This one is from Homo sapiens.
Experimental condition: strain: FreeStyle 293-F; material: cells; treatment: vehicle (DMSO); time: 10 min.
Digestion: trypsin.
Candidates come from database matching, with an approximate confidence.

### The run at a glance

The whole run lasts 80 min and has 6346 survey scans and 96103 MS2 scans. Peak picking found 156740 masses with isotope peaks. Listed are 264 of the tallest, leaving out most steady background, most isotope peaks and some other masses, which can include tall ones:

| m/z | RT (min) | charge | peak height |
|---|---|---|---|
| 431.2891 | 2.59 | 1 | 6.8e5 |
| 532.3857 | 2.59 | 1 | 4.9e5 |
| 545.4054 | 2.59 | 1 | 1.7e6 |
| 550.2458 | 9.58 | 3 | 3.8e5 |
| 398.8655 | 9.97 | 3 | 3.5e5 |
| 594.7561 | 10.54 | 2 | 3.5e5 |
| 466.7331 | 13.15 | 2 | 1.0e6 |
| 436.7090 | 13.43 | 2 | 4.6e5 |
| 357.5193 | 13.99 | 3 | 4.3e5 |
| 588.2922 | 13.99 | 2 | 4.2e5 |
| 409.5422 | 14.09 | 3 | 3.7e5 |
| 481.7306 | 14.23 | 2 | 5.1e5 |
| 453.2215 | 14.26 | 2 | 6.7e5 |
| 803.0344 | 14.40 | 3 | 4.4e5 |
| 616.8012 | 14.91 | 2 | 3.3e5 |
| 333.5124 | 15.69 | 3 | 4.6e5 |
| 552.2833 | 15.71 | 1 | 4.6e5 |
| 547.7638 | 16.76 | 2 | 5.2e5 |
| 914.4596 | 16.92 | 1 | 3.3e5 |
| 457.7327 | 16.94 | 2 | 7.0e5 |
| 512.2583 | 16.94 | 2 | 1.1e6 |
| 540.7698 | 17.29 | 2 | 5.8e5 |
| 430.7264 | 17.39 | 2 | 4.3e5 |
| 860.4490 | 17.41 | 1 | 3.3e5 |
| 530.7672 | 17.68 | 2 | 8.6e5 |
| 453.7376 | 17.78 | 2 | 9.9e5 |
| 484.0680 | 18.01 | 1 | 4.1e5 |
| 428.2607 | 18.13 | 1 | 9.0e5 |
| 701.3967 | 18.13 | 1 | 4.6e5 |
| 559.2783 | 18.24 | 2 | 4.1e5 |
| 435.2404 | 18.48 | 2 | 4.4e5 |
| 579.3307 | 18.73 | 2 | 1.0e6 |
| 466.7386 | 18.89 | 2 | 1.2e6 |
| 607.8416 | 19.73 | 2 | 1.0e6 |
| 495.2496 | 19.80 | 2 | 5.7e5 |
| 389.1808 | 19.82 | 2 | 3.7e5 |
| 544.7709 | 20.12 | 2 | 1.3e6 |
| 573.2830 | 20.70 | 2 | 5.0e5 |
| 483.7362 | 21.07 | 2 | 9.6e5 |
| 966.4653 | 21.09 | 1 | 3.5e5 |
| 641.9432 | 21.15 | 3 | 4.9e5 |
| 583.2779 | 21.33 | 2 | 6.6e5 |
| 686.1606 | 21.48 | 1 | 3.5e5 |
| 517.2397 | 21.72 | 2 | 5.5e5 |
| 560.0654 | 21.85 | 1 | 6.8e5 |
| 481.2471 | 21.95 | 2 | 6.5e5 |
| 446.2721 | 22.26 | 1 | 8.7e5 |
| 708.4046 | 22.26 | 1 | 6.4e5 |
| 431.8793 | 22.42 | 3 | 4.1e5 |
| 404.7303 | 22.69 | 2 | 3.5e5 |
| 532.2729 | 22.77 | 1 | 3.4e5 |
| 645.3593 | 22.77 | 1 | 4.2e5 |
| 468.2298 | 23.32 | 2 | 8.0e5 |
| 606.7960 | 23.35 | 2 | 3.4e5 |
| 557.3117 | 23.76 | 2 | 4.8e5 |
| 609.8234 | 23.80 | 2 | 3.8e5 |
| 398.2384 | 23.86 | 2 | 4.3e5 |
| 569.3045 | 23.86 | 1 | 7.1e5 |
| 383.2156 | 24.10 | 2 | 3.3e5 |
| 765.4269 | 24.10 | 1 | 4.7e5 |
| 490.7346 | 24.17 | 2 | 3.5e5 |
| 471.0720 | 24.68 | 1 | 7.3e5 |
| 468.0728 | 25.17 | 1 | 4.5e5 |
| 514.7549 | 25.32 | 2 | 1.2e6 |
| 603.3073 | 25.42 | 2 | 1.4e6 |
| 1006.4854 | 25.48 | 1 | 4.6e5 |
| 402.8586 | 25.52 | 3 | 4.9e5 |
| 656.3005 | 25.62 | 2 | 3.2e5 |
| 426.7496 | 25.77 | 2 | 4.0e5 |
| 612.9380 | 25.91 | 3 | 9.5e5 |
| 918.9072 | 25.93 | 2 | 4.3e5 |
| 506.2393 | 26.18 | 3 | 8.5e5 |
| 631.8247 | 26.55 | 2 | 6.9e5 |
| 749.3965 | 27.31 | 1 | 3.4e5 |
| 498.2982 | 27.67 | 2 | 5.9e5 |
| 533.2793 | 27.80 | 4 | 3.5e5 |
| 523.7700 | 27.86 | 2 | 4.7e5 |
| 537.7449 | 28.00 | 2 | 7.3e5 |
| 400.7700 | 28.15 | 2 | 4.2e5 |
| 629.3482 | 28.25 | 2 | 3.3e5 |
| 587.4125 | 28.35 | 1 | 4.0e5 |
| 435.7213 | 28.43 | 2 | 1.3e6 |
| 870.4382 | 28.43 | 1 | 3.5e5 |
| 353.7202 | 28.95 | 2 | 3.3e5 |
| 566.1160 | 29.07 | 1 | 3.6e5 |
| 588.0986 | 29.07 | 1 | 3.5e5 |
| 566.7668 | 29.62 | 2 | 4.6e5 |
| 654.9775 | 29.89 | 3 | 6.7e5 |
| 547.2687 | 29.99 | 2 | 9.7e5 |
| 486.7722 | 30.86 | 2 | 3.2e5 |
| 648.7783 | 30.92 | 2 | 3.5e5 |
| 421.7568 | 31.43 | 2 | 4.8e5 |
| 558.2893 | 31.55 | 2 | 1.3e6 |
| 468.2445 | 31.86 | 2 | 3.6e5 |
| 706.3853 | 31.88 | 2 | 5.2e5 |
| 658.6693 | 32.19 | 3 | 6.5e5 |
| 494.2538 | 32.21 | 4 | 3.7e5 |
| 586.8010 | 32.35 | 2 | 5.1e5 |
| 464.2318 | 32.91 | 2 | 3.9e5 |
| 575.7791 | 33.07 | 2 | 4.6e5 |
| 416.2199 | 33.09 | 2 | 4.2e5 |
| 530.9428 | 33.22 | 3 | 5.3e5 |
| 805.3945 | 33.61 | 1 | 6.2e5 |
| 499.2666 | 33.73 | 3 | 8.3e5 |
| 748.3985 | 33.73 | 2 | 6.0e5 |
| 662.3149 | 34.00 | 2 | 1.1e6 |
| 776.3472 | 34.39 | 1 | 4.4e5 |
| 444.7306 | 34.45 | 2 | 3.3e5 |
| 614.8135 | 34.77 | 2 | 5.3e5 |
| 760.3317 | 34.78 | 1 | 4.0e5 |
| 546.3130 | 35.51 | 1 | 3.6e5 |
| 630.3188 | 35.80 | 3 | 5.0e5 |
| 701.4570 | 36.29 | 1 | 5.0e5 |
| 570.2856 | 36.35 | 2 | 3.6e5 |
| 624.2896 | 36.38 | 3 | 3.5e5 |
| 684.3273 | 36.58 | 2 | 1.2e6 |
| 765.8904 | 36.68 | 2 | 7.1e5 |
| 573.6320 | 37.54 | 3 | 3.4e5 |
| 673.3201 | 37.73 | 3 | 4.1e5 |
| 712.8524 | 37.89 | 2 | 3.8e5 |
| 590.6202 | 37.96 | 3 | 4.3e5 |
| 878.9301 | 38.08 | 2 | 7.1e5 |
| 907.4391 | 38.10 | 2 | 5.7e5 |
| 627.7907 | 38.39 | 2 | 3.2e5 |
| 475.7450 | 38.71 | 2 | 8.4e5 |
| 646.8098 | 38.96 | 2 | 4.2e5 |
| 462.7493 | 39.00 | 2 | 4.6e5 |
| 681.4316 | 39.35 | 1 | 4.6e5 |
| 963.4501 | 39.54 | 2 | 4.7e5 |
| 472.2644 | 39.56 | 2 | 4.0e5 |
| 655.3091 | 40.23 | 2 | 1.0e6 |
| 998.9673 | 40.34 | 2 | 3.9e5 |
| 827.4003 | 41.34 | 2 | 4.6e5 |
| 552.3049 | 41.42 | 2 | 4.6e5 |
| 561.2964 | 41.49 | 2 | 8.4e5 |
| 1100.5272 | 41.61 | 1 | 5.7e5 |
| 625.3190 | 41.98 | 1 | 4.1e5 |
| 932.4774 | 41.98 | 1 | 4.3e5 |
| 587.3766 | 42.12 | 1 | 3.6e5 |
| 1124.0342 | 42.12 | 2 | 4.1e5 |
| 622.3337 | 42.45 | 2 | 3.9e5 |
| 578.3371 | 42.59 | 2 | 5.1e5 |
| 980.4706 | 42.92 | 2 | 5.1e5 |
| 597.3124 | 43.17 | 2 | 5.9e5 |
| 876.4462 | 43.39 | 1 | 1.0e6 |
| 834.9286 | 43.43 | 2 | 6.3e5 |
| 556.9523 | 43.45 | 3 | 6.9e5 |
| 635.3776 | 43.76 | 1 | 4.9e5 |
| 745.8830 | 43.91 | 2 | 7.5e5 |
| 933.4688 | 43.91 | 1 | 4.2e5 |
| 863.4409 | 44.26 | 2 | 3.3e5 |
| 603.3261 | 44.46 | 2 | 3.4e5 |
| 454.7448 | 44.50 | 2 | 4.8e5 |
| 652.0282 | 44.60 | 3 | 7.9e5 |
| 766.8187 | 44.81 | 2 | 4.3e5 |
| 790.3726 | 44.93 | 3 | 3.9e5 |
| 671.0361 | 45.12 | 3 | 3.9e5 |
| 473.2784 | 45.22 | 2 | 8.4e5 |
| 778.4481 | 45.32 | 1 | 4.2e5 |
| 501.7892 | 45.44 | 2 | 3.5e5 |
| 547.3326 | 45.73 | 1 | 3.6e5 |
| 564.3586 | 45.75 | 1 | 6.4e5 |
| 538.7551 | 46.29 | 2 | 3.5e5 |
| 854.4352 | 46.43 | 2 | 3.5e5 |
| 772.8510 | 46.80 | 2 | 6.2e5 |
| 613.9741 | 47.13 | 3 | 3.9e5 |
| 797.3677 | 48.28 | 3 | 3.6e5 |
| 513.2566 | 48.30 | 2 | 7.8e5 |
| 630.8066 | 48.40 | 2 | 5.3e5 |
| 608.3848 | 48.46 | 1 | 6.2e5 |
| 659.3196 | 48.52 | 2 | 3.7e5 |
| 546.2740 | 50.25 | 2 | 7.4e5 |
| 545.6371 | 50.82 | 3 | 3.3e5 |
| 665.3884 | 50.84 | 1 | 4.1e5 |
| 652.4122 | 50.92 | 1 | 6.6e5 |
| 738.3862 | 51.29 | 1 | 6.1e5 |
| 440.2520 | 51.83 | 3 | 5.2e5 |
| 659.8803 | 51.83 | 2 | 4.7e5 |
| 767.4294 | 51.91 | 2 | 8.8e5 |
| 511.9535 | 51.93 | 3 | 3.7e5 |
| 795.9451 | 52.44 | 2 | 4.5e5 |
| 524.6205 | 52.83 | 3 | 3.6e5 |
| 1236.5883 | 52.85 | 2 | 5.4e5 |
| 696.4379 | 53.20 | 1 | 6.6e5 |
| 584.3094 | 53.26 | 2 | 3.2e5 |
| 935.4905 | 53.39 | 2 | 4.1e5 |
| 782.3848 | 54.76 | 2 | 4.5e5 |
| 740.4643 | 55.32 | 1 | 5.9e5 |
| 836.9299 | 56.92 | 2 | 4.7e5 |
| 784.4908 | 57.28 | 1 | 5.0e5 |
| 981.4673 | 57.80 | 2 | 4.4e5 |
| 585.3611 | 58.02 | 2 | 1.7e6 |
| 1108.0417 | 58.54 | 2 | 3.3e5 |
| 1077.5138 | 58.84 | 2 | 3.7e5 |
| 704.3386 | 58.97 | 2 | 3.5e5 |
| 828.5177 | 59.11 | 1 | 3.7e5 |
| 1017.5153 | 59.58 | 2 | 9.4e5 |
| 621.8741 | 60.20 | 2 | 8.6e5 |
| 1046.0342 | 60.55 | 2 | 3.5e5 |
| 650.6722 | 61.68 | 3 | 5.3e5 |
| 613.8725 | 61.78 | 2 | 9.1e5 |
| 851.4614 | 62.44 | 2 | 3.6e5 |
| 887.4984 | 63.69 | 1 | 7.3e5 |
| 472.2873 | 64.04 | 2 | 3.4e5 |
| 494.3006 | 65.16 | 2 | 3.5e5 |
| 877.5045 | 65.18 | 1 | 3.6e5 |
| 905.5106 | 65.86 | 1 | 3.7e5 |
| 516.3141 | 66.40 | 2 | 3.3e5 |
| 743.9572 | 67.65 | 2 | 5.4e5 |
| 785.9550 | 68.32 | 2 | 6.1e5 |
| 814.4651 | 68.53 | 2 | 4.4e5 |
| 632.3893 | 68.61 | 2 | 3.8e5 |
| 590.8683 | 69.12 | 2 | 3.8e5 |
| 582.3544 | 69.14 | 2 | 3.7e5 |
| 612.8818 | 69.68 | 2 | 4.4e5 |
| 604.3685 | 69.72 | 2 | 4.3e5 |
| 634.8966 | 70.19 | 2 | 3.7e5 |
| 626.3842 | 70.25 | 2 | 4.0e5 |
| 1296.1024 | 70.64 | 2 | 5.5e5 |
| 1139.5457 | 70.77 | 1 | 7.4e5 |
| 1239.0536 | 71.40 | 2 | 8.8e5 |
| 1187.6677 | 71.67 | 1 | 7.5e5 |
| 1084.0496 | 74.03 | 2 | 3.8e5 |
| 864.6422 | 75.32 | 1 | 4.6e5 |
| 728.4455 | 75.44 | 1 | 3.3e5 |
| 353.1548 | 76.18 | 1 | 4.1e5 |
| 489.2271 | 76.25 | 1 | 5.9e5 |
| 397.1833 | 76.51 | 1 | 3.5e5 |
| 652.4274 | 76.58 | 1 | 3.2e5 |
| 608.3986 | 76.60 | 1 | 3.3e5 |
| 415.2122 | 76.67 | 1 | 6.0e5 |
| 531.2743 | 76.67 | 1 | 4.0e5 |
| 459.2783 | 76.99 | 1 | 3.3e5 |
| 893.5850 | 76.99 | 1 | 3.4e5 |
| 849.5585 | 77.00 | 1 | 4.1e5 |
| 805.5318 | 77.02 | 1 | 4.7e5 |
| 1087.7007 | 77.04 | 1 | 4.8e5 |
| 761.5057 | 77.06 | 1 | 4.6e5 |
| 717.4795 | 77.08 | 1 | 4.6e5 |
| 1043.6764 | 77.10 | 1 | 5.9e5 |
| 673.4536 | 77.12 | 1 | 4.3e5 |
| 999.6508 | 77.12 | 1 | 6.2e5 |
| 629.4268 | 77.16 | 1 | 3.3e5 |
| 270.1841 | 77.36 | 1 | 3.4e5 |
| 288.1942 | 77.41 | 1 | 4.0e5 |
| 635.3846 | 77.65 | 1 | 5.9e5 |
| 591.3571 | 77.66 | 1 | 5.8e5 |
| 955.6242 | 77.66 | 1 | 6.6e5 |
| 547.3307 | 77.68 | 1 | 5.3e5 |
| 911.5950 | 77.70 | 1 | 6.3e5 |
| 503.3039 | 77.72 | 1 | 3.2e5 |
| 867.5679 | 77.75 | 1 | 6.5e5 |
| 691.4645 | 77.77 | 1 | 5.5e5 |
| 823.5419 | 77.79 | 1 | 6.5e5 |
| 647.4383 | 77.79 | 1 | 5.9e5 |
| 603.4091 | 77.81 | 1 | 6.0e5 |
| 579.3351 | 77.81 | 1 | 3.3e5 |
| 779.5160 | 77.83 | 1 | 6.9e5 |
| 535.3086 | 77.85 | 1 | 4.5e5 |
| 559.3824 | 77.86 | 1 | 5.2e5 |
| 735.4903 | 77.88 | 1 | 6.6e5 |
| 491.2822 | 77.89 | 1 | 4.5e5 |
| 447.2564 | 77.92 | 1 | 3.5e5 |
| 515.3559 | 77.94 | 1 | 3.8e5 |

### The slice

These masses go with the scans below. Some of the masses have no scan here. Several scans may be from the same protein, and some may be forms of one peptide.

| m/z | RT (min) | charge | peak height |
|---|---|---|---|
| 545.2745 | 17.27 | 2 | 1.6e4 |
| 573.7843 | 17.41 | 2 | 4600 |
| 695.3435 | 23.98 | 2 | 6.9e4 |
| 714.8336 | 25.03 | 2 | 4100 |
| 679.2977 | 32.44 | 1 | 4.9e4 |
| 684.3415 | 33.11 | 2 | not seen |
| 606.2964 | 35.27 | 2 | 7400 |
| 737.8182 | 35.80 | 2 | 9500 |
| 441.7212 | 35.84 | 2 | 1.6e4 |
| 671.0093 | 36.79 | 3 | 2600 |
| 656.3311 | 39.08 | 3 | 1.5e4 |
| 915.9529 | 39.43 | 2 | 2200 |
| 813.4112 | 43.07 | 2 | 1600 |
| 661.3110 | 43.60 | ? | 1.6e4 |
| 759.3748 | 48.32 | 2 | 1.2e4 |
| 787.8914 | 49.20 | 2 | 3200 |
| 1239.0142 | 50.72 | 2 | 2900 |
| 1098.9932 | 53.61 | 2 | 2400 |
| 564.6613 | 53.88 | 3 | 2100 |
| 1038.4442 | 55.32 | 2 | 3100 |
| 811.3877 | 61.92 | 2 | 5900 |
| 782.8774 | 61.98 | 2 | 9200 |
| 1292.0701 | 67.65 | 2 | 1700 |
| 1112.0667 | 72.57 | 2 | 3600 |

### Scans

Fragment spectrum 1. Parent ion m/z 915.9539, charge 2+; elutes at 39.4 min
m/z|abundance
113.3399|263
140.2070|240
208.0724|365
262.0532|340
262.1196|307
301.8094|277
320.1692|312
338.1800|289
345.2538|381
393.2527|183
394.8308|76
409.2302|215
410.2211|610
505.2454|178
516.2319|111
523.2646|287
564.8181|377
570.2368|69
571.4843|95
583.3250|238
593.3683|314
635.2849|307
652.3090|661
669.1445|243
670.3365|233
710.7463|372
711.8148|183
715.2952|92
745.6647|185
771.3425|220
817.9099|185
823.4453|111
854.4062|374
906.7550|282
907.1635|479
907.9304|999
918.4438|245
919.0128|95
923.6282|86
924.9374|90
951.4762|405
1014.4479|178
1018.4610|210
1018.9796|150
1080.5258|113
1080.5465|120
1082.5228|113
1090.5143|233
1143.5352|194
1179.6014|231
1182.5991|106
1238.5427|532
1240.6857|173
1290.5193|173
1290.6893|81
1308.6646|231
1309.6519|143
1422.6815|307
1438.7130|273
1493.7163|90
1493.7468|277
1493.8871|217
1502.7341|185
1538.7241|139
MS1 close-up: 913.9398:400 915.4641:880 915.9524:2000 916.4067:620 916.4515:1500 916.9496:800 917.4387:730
Annotated peaks:
393.2527 → y3 +FVK
593.3683 → y5 +SI
951.4762 → y8 +END
1080.5258 → y9 +E
1179.6014 → y10 +V
1422.6815 → y12 +NE
1493.7163 → y13 +A
338.1800 → b3 +SHI
523.2646 → b5 +AN
652.3090 → b6 +E
1238.5427 → b11
320.1692 → b3-18
635.2849 → b6-17
Putative peptide: SHIANEVEENDSIFVK
Conf.: high
Also possible: none close
Protein: Fanconi anemia group D2 protein (FANCD2, Q9BXW9)

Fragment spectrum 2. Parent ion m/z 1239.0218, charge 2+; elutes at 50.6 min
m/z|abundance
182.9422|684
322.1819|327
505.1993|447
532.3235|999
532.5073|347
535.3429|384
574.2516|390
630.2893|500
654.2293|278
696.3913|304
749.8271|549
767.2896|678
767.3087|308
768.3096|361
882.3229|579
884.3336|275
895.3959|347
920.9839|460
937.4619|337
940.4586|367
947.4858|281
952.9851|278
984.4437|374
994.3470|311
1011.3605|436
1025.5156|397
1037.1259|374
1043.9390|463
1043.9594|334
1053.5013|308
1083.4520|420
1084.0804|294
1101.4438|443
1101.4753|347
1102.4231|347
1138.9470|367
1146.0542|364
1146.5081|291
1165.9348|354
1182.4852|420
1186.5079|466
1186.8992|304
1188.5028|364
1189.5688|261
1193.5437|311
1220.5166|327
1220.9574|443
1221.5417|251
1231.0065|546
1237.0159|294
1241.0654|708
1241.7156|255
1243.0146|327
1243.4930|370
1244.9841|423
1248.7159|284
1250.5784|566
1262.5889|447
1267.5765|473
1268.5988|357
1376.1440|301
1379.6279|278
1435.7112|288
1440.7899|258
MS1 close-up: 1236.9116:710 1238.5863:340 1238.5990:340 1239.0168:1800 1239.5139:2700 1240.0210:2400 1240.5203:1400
Annotated peaks:
322.1819 → y2 +FR
532.3235 → y4 +PL
1053.5013 → y8
1379.6279 → y12
767.3087 → b7
882.3229 → b8 +D
1011.3605 → b9 +E
994.3470 → b9-17
Putative peptide: GGYNPDYDESGGPDNEDYPLFR
Conf.: medium
Also possible: none close
Protein: Kelch domain-containing protein 10 (KLHDC10, Q6PID8), if the peptide is right

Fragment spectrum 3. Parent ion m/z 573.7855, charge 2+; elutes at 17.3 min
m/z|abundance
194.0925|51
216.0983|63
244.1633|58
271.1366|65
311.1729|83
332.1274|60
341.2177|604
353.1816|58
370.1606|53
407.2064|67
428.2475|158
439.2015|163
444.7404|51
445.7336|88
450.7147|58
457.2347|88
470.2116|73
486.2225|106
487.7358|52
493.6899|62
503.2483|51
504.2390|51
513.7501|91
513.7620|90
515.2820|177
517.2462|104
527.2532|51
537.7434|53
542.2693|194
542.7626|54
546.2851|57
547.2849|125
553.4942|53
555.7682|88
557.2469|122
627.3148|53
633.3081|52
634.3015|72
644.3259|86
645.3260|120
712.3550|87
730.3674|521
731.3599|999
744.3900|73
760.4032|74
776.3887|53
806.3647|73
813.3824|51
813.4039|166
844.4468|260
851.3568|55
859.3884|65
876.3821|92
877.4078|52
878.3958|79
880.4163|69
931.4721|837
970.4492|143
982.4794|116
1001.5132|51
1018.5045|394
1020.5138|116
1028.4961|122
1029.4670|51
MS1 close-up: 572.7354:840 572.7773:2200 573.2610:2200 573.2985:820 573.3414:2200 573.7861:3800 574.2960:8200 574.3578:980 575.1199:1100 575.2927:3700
Annotated peaks:
244.1633 → y2 +PK
341.2177 → y3 +P
428.2475 → y4 +S
515.2820 → y5 +S
644.3259 → y6 +E
731.3599 → y7 +S
844.4468 → y8 +L
931.4721 → y9 +S
1018.5045 → y10 +S
216.0983 → b2 +(cam)-AS
503.2483 → b5 +SLS
806.3647 → b8 +ESS
457.2347 → y9-18^2
Putative peptide: (cam)-ASSLSESSPPK
Conf.: fairly high
Also possible: none close
Protein: LIM domain and actin-binding protein 1 (LIMA1, Q9UHB6)

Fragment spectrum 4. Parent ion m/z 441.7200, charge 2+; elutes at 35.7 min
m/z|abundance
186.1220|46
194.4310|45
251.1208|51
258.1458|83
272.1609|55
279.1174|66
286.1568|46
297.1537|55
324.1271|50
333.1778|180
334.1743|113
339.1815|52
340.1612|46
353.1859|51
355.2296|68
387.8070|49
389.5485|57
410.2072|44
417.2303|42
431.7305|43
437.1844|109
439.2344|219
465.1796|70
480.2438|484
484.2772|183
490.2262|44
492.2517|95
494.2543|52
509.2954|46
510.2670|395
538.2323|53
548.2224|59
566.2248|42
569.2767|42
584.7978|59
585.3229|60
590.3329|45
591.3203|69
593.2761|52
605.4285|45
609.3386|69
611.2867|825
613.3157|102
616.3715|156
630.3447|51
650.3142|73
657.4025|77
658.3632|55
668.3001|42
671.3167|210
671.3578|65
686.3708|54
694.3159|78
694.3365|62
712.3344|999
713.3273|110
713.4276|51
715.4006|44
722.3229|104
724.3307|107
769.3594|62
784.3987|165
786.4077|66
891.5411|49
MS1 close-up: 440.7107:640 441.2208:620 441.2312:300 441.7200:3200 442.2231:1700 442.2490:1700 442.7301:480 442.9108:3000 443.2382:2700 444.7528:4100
Annotated peaks: none
Putative peptide: no reliable match

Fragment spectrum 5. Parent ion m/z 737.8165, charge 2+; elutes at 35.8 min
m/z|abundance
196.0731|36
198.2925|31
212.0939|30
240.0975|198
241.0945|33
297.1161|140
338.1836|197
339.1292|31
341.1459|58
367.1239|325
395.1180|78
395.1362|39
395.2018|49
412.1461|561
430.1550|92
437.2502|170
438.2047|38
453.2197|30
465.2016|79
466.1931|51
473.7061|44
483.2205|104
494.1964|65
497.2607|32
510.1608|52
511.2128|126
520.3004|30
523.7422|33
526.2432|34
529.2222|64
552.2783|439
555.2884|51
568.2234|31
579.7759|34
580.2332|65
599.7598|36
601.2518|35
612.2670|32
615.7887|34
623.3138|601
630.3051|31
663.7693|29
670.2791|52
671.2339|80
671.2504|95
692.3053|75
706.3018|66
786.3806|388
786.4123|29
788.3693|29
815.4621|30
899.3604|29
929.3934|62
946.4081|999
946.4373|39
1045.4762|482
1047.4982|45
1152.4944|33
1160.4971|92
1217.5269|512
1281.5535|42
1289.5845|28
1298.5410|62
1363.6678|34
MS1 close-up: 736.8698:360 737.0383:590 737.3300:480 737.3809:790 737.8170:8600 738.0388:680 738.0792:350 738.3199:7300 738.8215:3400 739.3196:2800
Annotated peaks:
338.1836 → y2 +YR
437.2502 → y3 +V
552.2783 → y4 +D
623.3138 → y5 +A
786.3806 → y6 +Y
946.4081 → y7 +C(cam)
473.7061 → y7^2
1045.4762 → y8 +V
1160.4971 → y9 +D
1217.5269 → y10 +G
430.1550 → b4
529.2222 → b5 +V
929.3934 → y7-17
465.2016 → y7-17^2
240.0975 → b2-18
297.1161 → b3-18
412.1461 → b4-18
511.2128 → b5-18
671.2504 → b6-18
395.1362 → C(cam)YA internal
510.1608 → C(cam)YAD internal
Putative peptide: E(cam)AGDVC(cam)YADVYR
Conf.: very low
Also possible: (cam)-EAGDVC(cam)YADVYR, very low
Protein: Serine/arginine-rich splicing factor 1 (SRSF1, Q07955), if the peptide is right

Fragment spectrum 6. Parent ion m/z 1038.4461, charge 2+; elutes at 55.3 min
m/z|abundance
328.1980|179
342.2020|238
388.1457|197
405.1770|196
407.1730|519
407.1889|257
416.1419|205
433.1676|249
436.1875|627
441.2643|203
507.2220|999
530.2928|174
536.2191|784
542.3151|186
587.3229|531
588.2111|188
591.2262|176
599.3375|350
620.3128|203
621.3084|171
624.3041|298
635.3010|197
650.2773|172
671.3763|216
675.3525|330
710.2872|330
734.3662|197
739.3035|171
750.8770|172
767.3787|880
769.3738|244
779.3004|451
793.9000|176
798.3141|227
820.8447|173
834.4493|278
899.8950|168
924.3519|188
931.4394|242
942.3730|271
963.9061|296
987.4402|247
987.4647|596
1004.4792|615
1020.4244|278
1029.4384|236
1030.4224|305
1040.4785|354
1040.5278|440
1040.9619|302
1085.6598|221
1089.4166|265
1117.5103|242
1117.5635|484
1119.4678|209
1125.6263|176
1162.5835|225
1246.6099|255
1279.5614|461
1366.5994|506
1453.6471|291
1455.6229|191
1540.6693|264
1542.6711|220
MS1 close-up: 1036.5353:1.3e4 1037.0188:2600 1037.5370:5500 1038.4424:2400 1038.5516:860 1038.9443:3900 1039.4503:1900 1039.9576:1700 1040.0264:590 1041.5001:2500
Annotated peaks:
436.1875 → y3 +C(cam)EK
507.2220 → y4 +A
620.3128 → y5 +L
767.3787 → y6 +F
987.4647 → y8 +GY
1279.5614 → y10 +YE
1366.5994 → y11 +S
1453.6471 → y12 +S
1540.6693 → y13 +S
407.1730 → b3 +MQF
536.2191 → b4 +E
710.2872 → b6 +SS
1089.4166 → b9 +SYE
899.8950 → y15-18^2
963.9061 → y16-18^2
779.3004 → b7-18
942.3730 → b8-18
1029.4384 → p-18^2
405.1770 → QFE internal
Putative peptide: MQFESSSYEGYFLAC(cam)EK
Conf.: high
Also possible: none close
Protein: Interleukin-18 (IL18, Q14116)

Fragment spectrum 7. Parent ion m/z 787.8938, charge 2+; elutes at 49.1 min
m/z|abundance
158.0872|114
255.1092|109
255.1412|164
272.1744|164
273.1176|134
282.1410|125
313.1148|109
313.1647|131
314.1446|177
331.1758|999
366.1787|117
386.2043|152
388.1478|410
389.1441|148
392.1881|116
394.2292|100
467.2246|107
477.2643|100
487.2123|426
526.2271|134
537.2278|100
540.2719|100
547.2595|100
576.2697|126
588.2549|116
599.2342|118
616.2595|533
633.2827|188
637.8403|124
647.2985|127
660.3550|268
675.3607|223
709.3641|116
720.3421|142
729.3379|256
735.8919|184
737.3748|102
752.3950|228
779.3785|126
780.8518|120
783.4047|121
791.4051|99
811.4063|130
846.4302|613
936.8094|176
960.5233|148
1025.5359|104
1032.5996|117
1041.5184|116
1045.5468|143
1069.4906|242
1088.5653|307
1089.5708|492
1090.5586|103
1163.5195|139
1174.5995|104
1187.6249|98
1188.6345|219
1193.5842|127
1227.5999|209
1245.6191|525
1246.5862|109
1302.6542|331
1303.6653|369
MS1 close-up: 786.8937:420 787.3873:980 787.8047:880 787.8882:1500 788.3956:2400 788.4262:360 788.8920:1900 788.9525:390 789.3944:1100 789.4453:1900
Annotated peaks:
660.3550 → y6
846.4302 → y7 +W
1088.5653 → y9 +EL
1187.6249 → y10 +V
1302.6542 → y11 +D
273.1176 → b2 +(cam)-SQ
388.1478 → b3 +D
487.2123 → b4 +V
616.2595 → b5 +E
729.3379 → b6 +L
255.1092 → b2-18
599.2342 → b5-17
779.3785 → p-17^2
1303.6653 → y11 iso1
Putative peptide: (cam)-SQDVELWEGEVVK
Conf.: medium
Also possible: none close
Protein: LIM domain and actin-binding protein 1 (LIMA1, Q9UHB6), if the peptide is right

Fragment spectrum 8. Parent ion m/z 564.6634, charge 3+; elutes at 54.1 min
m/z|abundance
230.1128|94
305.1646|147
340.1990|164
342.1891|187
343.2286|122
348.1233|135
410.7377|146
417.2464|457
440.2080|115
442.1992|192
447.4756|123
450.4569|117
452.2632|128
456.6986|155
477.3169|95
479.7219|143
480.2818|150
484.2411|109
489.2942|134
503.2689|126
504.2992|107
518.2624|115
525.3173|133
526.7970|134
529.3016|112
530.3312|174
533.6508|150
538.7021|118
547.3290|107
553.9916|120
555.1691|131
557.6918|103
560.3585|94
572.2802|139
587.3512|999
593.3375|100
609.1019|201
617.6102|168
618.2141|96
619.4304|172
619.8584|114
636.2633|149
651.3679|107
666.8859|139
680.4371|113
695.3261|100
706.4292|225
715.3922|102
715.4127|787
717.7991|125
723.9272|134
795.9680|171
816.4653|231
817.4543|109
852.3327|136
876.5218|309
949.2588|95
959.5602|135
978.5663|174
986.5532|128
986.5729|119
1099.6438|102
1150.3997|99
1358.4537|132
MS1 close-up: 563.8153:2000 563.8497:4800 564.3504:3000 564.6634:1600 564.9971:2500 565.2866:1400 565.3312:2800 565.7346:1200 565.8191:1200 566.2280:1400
Annotated peaks:
417.2464 → y3 +IER
530.3312 → y4 +L
587.3512 → y5 +G
715.4127 → y6 +Q
816.4653 → y7 +T
986.5532 → y9 +GL
1099.6438 → y10 +L
795.9680 → y14^2
230.1128 → b2 +TQ
593.3375 → b5 +LLH
706.4292 → b6 +L
876.5218 → b8 +GL
489.2942 → b9^2 +T
666.8859 → y12-17^2
959.5602 → b9-18
480.2818 → b9-18^2
477.3169 → LLHL internal
Putative peptide: TQLLHLGLTQGLIER
Conf.: high
Also possible: none close
Protein: Kelch domain-containing protein 10 (KLHDC10, Q6PID8)

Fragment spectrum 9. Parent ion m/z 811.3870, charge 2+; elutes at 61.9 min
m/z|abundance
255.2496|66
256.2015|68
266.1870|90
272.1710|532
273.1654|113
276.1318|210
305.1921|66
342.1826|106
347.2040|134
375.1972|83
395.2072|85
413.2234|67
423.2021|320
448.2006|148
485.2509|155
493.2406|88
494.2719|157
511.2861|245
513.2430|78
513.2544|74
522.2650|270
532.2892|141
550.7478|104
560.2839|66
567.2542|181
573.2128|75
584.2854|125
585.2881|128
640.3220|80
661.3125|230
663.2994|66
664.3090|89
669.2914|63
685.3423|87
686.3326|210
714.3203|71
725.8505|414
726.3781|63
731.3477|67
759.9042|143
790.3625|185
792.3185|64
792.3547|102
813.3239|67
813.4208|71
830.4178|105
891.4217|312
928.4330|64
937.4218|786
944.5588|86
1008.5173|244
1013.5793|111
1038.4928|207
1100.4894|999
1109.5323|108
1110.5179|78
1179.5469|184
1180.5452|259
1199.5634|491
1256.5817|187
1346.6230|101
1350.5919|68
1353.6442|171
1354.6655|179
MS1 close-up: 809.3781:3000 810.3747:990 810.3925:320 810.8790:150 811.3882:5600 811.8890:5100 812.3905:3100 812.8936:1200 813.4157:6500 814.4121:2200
Annotated peaks:
272.1710 → y2 +PR
663.2994 → y5 +FED
792.3547 → y6 +E
891.4217 → y7 +V
1038.4928 → y8 +F
1109.5323 → y9 +A
1256.5817 → y10 +F
1353.6442 → y11 +P
725.8505 → y12^2 +P
513.2430 → b5
584.2854 → b6 +A
731.3477 → b7 +F
830.4178 → b8 +V
1350.5919 → b12
485.2509 → a5
342.1826 → PPF internal
560.2839 → PPFAF internal
Putative peptide: (cam)-GGPPFAFVEFEDPR
Conf.: low
Also possible: NPPGFAFVEFEDPR, very low
Protein: Serine/arginine-rich splicing factor 1 (SRSF1, Q07955), if the peptide is right

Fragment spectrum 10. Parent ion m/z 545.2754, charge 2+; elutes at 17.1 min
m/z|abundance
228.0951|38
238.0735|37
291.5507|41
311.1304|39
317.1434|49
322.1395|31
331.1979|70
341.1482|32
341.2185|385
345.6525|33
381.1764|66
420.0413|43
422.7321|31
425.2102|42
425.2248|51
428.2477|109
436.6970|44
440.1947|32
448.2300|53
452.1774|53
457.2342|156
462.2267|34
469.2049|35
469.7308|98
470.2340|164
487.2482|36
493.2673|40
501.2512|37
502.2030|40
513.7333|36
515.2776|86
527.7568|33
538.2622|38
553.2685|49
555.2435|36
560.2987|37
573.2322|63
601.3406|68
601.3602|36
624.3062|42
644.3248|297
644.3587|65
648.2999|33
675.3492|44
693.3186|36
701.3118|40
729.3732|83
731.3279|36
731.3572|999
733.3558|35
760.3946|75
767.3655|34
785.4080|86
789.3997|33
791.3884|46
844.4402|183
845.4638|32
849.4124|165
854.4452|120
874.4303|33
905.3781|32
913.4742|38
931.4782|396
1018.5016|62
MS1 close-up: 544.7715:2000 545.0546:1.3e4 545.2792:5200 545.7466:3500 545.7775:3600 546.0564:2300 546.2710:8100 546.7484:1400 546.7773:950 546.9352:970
Compared with scan 3, this peptide measures about 57.02 Da lighter. The peaks in common include that scan's y3, y4, y5, y6, y7, y8, y9 and y10.
Annotated peaks:
341.2185 → y3 +PPK
428.2477 → y4 +S
515.2776 → y5 +S
644.3248 → y6 +E
731.3572 → y7 +S
844.4402 → y8 +L
422.7321 → y8^2
931.4782 → y9 +S
1018.5016 → y10 +S
913.4742 → y9-18
457.2342 → y9-18^2
501.2512 → y10-17^2
228.0951 → b3-18
731.3279 → b8-18
Putative peptide: ASSLSESSPPK
Conf.: high
Also possible: none close
Protein: LIM domain and actin-binding protein 1 (LIMA1, Q9UHB6)

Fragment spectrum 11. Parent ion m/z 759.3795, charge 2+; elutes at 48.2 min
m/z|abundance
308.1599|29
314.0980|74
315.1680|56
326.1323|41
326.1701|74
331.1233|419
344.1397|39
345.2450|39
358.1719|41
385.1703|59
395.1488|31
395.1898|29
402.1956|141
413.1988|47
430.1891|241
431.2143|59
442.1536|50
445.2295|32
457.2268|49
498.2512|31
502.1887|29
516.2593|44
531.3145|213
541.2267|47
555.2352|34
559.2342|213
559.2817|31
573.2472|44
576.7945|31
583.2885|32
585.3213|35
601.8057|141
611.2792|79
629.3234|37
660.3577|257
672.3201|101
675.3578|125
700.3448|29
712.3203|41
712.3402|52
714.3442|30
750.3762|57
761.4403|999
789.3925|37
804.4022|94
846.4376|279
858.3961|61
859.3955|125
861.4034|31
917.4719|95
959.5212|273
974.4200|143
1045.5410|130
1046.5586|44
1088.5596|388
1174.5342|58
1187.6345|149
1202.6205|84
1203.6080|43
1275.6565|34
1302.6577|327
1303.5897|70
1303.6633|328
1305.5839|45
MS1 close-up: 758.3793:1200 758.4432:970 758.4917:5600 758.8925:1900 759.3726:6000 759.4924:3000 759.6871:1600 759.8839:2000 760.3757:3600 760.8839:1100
Annotated peaks:
345.2450 → y3 +VVK
531.3145 → y5 +GE
660.3577 → y6 +E
846.4376 → y7 +W
959.5212 → y8 +L
1088.5596 → y9 +E
1187.6345 → y10 +V
1302.6577 → y11 +D
331.1233 → b3 +SQD
430.1891 → b4 +V
559.2342 → b5 +E
672.3201 → b6 +L
858.3961 → b7 +W
585.3213 → y10-18^2
314.0980 → b3-17
541.2267 → b5-18
402.1956 → a4
750.3762 → p-18^2
457.2268 → DVEL internal
1303.6633 → y11 iso1
Putative peptide: SQDVELWEGEVVK
Conf.: high
Also possible: none close
Protein: LIM domain and actin-binding protein 1 (LIMA1, Q9UHB6)

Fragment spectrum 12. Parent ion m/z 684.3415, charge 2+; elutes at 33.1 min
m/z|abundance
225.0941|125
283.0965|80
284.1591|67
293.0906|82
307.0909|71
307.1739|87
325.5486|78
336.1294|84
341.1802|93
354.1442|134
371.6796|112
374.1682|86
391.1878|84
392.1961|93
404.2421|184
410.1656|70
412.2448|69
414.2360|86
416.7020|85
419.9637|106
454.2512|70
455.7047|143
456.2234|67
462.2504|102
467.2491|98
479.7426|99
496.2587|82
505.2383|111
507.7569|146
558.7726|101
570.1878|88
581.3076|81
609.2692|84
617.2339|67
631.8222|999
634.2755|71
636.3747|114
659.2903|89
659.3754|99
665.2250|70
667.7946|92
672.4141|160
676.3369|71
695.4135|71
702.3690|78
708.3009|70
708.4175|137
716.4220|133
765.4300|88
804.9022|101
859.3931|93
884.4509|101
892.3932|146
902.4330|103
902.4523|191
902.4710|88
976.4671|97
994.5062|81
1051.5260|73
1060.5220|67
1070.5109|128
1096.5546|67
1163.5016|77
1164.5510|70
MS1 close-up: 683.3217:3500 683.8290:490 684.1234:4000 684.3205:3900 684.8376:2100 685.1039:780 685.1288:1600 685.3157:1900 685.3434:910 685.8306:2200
Annotated peaks:
716.4220 → y6
994.5062 → y8 +DY
1051.5260 → y9 +G
374.1682 → b4
581.3076 → y10-18^2
631.8222 → y11-18^2
Putative peptide: STQGDYINLQTK
Conf.: very low
Also possible: none close
Protein: Ras-related protein Rab-7L1 (RAB29, O14966), if the peptide is right

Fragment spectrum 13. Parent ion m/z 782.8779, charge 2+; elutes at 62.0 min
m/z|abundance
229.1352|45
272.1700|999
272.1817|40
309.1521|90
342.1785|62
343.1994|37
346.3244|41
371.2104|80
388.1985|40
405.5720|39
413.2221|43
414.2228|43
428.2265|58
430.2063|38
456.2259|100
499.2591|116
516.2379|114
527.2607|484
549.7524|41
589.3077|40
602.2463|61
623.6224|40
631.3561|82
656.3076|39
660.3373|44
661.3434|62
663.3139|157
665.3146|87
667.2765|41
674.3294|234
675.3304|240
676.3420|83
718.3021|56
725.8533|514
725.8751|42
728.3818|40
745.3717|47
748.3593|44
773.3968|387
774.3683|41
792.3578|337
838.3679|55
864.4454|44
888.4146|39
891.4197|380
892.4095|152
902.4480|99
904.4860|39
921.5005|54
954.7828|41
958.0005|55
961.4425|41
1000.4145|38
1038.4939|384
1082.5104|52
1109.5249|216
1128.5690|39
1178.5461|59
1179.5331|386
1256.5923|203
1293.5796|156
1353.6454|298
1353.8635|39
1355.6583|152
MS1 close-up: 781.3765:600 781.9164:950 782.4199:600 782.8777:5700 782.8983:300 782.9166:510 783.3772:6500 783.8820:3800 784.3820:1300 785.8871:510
Annotated peaks:
272.1700 → y2 +PR
516.2379 → y4 +ED
663.3139 → y5 +F
792.3578 → y6 +E
891.4197 → y7 +V
1038.4939 → y8 +F
1109.5249 → y9 +A
1256.5923 → y10 +F
1353.6454 → y11 +P
725.8533 → y12^2 +P
309.1521 → b4
456.2259 → b5 +F
527.2607 → b6 +A
674.3294 → b7 +F
773.3968 → b8 +V
902.4480 → b9 +E
1178.5461 → b11 +FE
1293.5796 → b12 +D
745.3717 → y13-18^2
656.3076 → b7-18
428.2265 → a5
774.3683 → p-17^2
342.1785 → PPF internal
Putative peptide: GGPPFAFVEFEDPR
Conf.: high
Also possible: none close
Protein: Serine/arginine-rich splicing factor 1 (SRSF1, Q07955)

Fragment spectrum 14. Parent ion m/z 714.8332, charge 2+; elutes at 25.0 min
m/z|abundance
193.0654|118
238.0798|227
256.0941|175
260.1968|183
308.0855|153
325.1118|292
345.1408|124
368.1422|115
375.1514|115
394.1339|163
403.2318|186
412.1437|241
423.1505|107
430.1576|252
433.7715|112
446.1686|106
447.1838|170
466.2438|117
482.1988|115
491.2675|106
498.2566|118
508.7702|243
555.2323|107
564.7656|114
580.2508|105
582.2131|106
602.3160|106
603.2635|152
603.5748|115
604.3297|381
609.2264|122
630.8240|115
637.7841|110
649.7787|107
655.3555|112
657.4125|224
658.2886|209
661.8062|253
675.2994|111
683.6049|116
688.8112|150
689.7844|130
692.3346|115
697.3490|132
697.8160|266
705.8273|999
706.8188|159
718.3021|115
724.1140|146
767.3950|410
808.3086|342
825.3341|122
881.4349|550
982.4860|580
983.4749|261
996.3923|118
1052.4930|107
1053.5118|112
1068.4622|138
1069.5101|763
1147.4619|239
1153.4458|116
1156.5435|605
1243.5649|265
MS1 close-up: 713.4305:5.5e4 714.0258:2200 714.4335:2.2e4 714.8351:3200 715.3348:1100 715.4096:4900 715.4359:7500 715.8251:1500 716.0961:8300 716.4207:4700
Annotated peaks:
260.1968 → y2 +LK
604.3297 → y5 +TNE
767.3950 → y6 +Y
881.4349 → y7 +N
982.4860 → y8 +T
1069.5101 → y9 +S
1156.5435 → y10 +S
1243.5649 → y11 +S
447.1838 → b4
825.3341 → b7 +TNY
1052.4930 → y9-17
256.0941 → b2-17
430.1576 → b4-17
808.3086 → b7-17
705.8273 → p-18^2
345.1408 → TNE internal
Putative peptide: (cam)-QSSSTNYTNELK
Conf.: fairly high
Also possible: none close
Protein: LIM domain and actin-binding protein 1 (LIMA1, Q9UHB6)

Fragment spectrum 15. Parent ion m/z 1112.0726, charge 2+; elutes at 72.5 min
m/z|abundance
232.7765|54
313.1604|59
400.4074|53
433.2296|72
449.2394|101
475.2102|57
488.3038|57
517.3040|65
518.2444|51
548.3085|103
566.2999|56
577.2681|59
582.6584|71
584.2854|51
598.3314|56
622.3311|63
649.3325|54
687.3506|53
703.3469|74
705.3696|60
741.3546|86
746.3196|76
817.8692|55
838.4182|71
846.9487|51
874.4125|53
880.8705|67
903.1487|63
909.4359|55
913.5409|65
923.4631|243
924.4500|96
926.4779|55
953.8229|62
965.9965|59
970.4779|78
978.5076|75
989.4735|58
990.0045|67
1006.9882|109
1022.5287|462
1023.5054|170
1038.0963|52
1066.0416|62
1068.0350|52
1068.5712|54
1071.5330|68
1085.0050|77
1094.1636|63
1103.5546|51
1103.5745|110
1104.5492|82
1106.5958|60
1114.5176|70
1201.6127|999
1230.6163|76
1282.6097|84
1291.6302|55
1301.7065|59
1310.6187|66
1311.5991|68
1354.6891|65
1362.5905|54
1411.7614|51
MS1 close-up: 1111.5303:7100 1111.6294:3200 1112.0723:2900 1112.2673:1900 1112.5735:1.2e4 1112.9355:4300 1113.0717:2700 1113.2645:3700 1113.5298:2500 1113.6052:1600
Annotated peaks:
1104.5492 → y10
1201.6127 → y11 +P
548.3085 → b5
923.4631 → b8 +PDY
1022.5287 → b9 +V
1103.5546 → p-17^2
Putative peptide: YLAVTPDYVPPLGNFDVETL
Conf.: low
Also possible: none close
Protein: Fanconi anemia group D2 protein (FANCD2, Q9BXW9), if the peptide is right

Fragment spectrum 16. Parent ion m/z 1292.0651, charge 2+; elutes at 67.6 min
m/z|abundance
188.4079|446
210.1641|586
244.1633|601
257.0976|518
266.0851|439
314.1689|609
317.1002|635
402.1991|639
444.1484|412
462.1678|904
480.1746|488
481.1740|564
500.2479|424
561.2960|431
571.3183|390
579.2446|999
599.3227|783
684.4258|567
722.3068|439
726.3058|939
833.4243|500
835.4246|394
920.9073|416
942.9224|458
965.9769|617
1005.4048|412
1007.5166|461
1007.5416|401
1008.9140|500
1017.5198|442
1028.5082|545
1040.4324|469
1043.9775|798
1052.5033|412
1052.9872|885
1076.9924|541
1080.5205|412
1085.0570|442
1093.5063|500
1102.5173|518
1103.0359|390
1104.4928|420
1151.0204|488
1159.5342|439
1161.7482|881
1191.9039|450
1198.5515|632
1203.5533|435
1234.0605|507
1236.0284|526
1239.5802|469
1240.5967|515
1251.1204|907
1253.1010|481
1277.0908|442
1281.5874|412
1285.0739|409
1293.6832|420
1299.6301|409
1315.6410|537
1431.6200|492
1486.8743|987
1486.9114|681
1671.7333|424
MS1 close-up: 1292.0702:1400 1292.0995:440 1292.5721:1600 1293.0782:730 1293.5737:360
Annotated peaks:
266.0851 → y2 +SC(cam)
480.1746 → y4 +VD
579.2446 → y5 +V
726.3058 → y6 +F
1040.4324 → y9 +QDA
314.1689 → b3 +ALE
500.2479 → b4 +W
599.3227 → b5 +V
1007.5416 → b9
1281.5874 → b11 +C(cam)N
1671.7333 → b14 +DFQ
1052.5033 → b18^2
1159.5342 → b20^2 +VD
462.1678 → y4-18
920.9073 → b16-17^2
1043.9775 → b18-17^2
1093.5063 → b19-17^2
1151.0204 → b20-17^2
571.3183 → a5
Putative peptide: ALEWVGHTIC(cam)NDFQDAFVVDSC(cam)
Conf.: high
Also possible: none close
Protein: Fanconi anemia group D2 protein (FANCD2, Q9BXW9)

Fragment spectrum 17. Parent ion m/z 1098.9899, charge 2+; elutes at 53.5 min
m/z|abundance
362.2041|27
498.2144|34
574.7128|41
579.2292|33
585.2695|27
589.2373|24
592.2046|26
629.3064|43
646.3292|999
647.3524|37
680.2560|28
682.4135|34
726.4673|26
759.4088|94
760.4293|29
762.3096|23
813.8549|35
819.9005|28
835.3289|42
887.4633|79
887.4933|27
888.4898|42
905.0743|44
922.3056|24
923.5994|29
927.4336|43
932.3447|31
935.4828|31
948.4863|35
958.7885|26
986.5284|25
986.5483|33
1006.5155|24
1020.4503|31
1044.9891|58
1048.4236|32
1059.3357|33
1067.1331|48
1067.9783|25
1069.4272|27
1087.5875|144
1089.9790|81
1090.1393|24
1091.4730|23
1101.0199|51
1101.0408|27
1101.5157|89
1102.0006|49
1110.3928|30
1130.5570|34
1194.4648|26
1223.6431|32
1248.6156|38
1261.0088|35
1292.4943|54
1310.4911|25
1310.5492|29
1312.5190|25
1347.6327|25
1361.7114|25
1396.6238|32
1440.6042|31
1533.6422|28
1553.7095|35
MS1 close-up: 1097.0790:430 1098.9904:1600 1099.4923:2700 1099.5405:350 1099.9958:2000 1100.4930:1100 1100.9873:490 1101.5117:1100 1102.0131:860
Annotated peaks:
646.3292 → y5
759.4088 → y6 +I
887.4633 → y7 +Q
986.5483 → y8 +V
1087.5875 → y9 +T
1110.3928 → b10
1310.4911 → b12 +TV
629.3064 → y5-17
932.3447 → b9-18
1292.4943 → b12-18
1533.6422 → b14-18
1089.9790 → p-18^2
Putative peptide: STDESSDDLC(cam)TVQIPTSWR
Conf.: fairly high
Also possible: none close
Protein: Exportin-7 (XPO7, Q9UIA9)

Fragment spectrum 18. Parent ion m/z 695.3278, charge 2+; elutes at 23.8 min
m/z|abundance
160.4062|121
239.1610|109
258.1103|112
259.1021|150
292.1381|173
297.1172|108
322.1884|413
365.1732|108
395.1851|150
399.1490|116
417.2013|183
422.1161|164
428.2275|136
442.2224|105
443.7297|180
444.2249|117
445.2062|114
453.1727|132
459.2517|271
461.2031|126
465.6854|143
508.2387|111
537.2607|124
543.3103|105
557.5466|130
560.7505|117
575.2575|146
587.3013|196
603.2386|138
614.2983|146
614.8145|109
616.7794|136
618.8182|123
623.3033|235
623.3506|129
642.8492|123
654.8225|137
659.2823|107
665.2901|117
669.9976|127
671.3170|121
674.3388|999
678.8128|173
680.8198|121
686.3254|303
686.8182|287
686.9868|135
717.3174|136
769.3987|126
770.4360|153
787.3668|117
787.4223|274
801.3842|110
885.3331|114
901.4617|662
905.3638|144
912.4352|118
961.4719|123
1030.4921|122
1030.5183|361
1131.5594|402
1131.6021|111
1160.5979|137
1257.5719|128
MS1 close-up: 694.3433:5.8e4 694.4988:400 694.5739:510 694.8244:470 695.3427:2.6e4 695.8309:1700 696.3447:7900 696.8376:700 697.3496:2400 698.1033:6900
Annotated peaks:
322.1884 → y2 +FR
459.2517 → y3 +H
587.3013 → y4 +Q
674.3388 → y5 +S
787.4223 → y6 +L
901.4617 → y7 +N
1030.5183 → y8 +E
1131.5594 → y9 +T
623.3033 → y10^2 +N
259.1021 → b2 +(cam)-SN
603.2386 → b5 +TEN
442.2224 → y3-17
614.2983 → y10-18^2
686.3254 → p-18^2
686.8182 → p-17^2
Putative peptide: (cam)-SNTENLSQHFR
Conf.: fairly high
Also possible: none close
Protein: LIM domain and actin-binding protein 1 (LIMA1, Q9UHB6)

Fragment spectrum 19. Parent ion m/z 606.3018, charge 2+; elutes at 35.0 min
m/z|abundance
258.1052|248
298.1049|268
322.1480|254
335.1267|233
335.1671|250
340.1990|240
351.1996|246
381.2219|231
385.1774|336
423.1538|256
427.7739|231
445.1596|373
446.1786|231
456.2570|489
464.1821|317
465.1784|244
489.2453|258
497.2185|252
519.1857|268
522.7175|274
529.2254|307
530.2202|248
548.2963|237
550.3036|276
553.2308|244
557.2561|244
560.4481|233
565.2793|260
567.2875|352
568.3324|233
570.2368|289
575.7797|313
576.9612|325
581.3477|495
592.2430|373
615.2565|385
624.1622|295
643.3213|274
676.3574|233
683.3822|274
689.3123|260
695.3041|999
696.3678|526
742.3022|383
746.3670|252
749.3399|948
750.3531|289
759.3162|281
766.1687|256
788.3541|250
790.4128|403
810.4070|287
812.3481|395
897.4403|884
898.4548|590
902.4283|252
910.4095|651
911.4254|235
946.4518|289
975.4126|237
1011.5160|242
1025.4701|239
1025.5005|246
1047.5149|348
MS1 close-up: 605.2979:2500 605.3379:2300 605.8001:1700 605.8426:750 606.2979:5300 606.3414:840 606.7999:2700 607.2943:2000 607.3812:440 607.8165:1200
Annotated peaks:
340.1990 → y3 +HAL
581.3477 → y5 +QL
696.3678 → y6 +D
810.4070 → y7 +N
897.4403 → y8 +S
759.3162 → b7
385.1774 → b4-17
742.3022 → b7-17
Putative peptide: SNISNDQLHAL
Conf.: high
Also possible: none close
Protein: Fanconi anemia group D2 protein (FANCD2, Q9BXW9)

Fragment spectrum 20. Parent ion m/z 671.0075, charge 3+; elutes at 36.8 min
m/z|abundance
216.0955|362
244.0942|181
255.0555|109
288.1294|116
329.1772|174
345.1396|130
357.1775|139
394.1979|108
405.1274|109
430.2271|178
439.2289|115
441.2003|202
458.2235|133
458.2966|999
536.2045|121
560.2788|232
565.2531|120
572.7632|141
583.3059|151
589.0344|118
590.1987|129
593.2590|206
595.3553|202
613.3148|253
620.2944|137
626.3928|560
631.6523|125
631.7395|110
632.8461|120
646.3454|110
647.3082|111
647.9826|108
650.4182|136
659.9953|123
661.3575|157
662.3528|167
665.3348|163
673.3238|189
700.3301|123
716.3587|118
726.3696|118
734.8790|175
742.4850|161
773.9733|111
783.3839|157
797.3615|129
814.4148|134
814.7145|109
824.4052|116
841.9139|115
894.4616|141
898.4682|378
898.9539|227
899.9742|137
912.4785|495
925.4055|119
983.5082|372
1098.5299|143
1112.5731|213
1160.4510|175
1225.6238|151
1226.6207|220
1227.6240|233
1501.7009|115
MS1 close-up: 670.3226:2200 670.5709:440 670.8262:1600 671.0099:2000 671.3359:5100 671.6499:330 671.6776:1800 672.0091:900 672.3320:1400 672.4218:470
Annotated peaks:
458.2966 → y4
595.3553 → y5 +H
912.4785 → y8 +DTT
983.5082 → y9 +A
1225.6238 → y11 +NQ
613.3148 → y11^2
841.9139 → y15^2
898.4682 → y16^2 +L
216.0955 → b2 +SQ
329.1772 → b3 +L
430.2271 → b4 +T
673.3238 → b6 +NE
894.4616 → y8-18
665.3348 → p-17^3
345.1396 → TNE internal
357.1775 → NEI internal
458.2235 → LTNE internal
1226.6207 → y11 iso1
1227.6240 → y11 iso2
Putative peptide: SQLTNEINQADTTHPLTK
Conf.: high
Also possible: none close
Protein: Exportin-7 (XPO7, Q9UIA9)

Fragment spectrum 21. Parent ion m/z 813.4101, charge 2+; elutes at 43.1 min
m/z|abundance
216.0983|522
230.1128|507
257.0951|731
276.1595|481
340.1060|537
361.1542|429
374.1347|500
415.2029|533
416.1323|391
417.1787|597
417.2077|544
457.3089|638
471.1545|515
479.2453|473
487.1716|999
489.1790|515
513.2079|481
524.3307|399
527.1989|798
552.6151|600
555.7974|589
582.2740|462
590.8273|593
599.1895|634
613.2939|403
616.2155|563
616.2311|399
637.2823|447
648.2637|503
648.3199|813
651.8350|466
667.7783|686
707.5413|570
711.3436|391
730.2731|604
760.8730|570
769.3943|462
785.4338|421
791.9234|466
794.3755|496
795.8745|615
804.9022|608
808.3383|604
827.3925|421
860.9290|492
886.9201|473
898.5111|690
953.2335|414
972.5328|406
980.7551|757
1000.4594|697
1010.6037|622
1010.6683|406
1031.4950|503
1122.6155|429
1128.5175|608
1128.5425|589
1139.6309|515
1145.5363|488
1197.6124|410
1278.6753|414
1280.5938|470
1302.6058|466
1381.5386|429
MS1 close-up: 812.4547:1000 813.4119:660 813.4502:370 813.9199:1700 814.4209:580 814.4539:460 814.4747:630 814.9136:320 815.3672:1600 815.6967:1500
Annotated peaks: none
Putative peptide: no confident match

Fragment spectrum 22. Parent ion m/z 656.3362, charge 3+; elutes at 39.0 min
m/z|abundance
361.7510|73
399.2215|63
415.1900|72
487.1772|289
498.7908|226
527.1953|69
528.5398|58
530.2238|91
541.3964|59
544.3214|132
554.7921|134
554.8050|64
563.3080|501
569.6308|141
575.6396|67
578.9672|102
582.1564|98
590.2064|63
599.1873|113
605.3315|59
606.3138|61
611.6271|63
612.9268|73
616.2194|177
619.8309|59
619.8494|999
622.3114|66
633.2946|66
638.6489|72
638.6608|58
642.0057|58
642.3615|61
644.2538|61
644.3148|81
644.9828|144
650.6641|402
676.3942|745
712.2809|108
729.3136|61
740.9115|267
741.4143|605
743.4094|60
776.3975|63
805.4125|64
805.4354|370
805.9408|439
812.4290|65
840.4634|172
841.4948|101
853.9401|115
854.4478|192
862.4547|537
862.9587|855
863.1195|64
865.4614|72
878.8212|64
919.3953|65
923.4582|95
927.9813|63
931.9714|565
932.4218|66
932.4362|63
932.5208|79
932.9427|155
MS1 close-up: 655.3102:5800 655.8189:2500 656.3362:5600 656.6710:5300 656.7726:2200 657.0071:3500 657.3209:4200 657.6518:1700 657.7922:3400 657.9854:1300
Annotated peaks:
544.3214 → y5
743.4094 → y7 +AQ
840.4634 → y8 +P
498.7908 → y9^2 +R
563.3080 → y10^2 +E
619.8494 → y11^2 +L
676.3942 → y12^2 +I
740.9115 → y13^2 +E
805.4354 → y14^2 +E
862.4547 → y15^2 +N
487.1772 → b4
616.2194 → b5 +E
729.3136 → b6 +I
554.7921 → y10-17^2
853.9401 → y15-17^2
599.1873 → b5-17
712.2809 → b6-17
650.6641 → p-17^3
805.9408 → y14^2 iso1
854.4478 → y15-17^2 iso1
862.9587 → y15^2 iso1
Putative peptide: NENEEILERPAQLANAR
Conf.: high
Also possible: none close
Protein: LIM domain and actin-binding protein 1 (LIMA1, Q9UHB6)

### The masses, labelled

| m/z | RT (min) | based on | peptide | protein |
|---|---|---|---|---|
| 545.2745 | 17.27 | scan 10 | ASSLSESSPPK | LIMA1 |
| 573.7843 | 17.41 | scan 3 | (cam)-ASSLSESSPPK | LIMA1 |
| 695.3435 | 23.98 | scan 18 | (cam)-SNTENLSQHFR | LIMA1 |
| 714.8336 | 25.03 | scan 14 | (cam)-QSSSTNYTNELK | LIMA1 |
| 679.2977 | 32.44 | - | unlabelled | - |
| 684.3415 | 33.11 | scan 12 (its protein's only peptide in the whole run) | STQGDYINLQTK (only a guess) | RAB29, if the peptide is right (rests on one peptide) |
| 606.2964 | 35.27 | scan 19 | SNISNDQLHAL | FANCD2 |
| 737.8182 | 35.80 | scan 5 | E(cam)AGDVC(cam)YADVYR (only a guess) | SRSF1, if the peptide is right |
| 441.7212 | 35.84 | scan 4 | unlabelled | - |
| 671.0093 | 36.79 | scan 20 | SQLTNEINQADTTHPLTK | XPO7 |
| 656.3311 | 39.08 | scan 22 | NENEEILERPAQLANAR | LIMA1 |
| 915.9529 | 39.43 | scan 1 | SHIANEVEENDSIFVK | FANCD2 |
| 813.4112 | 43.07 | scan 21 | unlabelled | - |
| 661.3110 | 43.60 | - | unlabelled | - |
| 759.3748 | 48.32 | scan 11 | SQDVELWEGEVVK | LIMA1 |
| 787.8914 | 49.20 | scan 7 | (cam)-SQDVELWEGEVVK (uncertain) | LIMA1, if the peptide is right |
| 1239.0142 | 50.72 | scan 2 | GGYNPDYDESGGPDNEDYPLFR (uncertain) | KLHDC10, if the peptide is right |
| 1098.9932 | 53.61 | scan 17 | STDESSDDLC(cam)TVQIPTSWR | XPO7 |
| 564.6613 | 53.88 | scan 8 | TQLLHLGLTQGLIER | KLHDC10 |
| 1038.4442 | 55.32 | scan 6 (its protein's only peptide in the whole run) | MQFESSSYEGYFLAC(cam)EK | IL18 (rests on one peptide) |
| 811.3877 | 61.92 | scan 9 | (cam)-GGPPFAFVEFEDPR (uncertain) | SRSF1, if the peptide is right |
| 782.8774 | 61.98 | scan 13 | GGPPFAFVEFEDPR | SRSF1 |
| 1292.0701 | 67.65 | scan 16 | ALEWVGHTIC(cam)NDFQDAFVVDSC(cam) | FANCD2 |
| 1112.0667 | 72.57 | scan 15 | YLAVTPDYVPPLGNFDVETL (uncertain) | FANCD2, if the peptide is right |

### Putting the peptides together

- Scans 1, 16 and 19: 3 peptides of Fanconi anemia group D2 protein (FANCD2, Q9BXW9). These scans cover residues 35-50, 648-669 and 1175-1185 of its 1451 residues. Scan 15 may belong here too.
- Scans 3, 10, 11, 14, 18 and 22: 5 peptides of LIM domain and actin-binding protein 1 (LIMA1, Q9UHB6). These scans cover residues 55-65, 281-292, 367-377, 469-485 and 726-738 of its 759 residues. Scan 7 may belong here too.
- Scans 17 and 20: 2 peptides of Exportin-7 (XPO7, Q9UIA9). These scans cover residues 156-173 and 235-253 of its 1087 residues.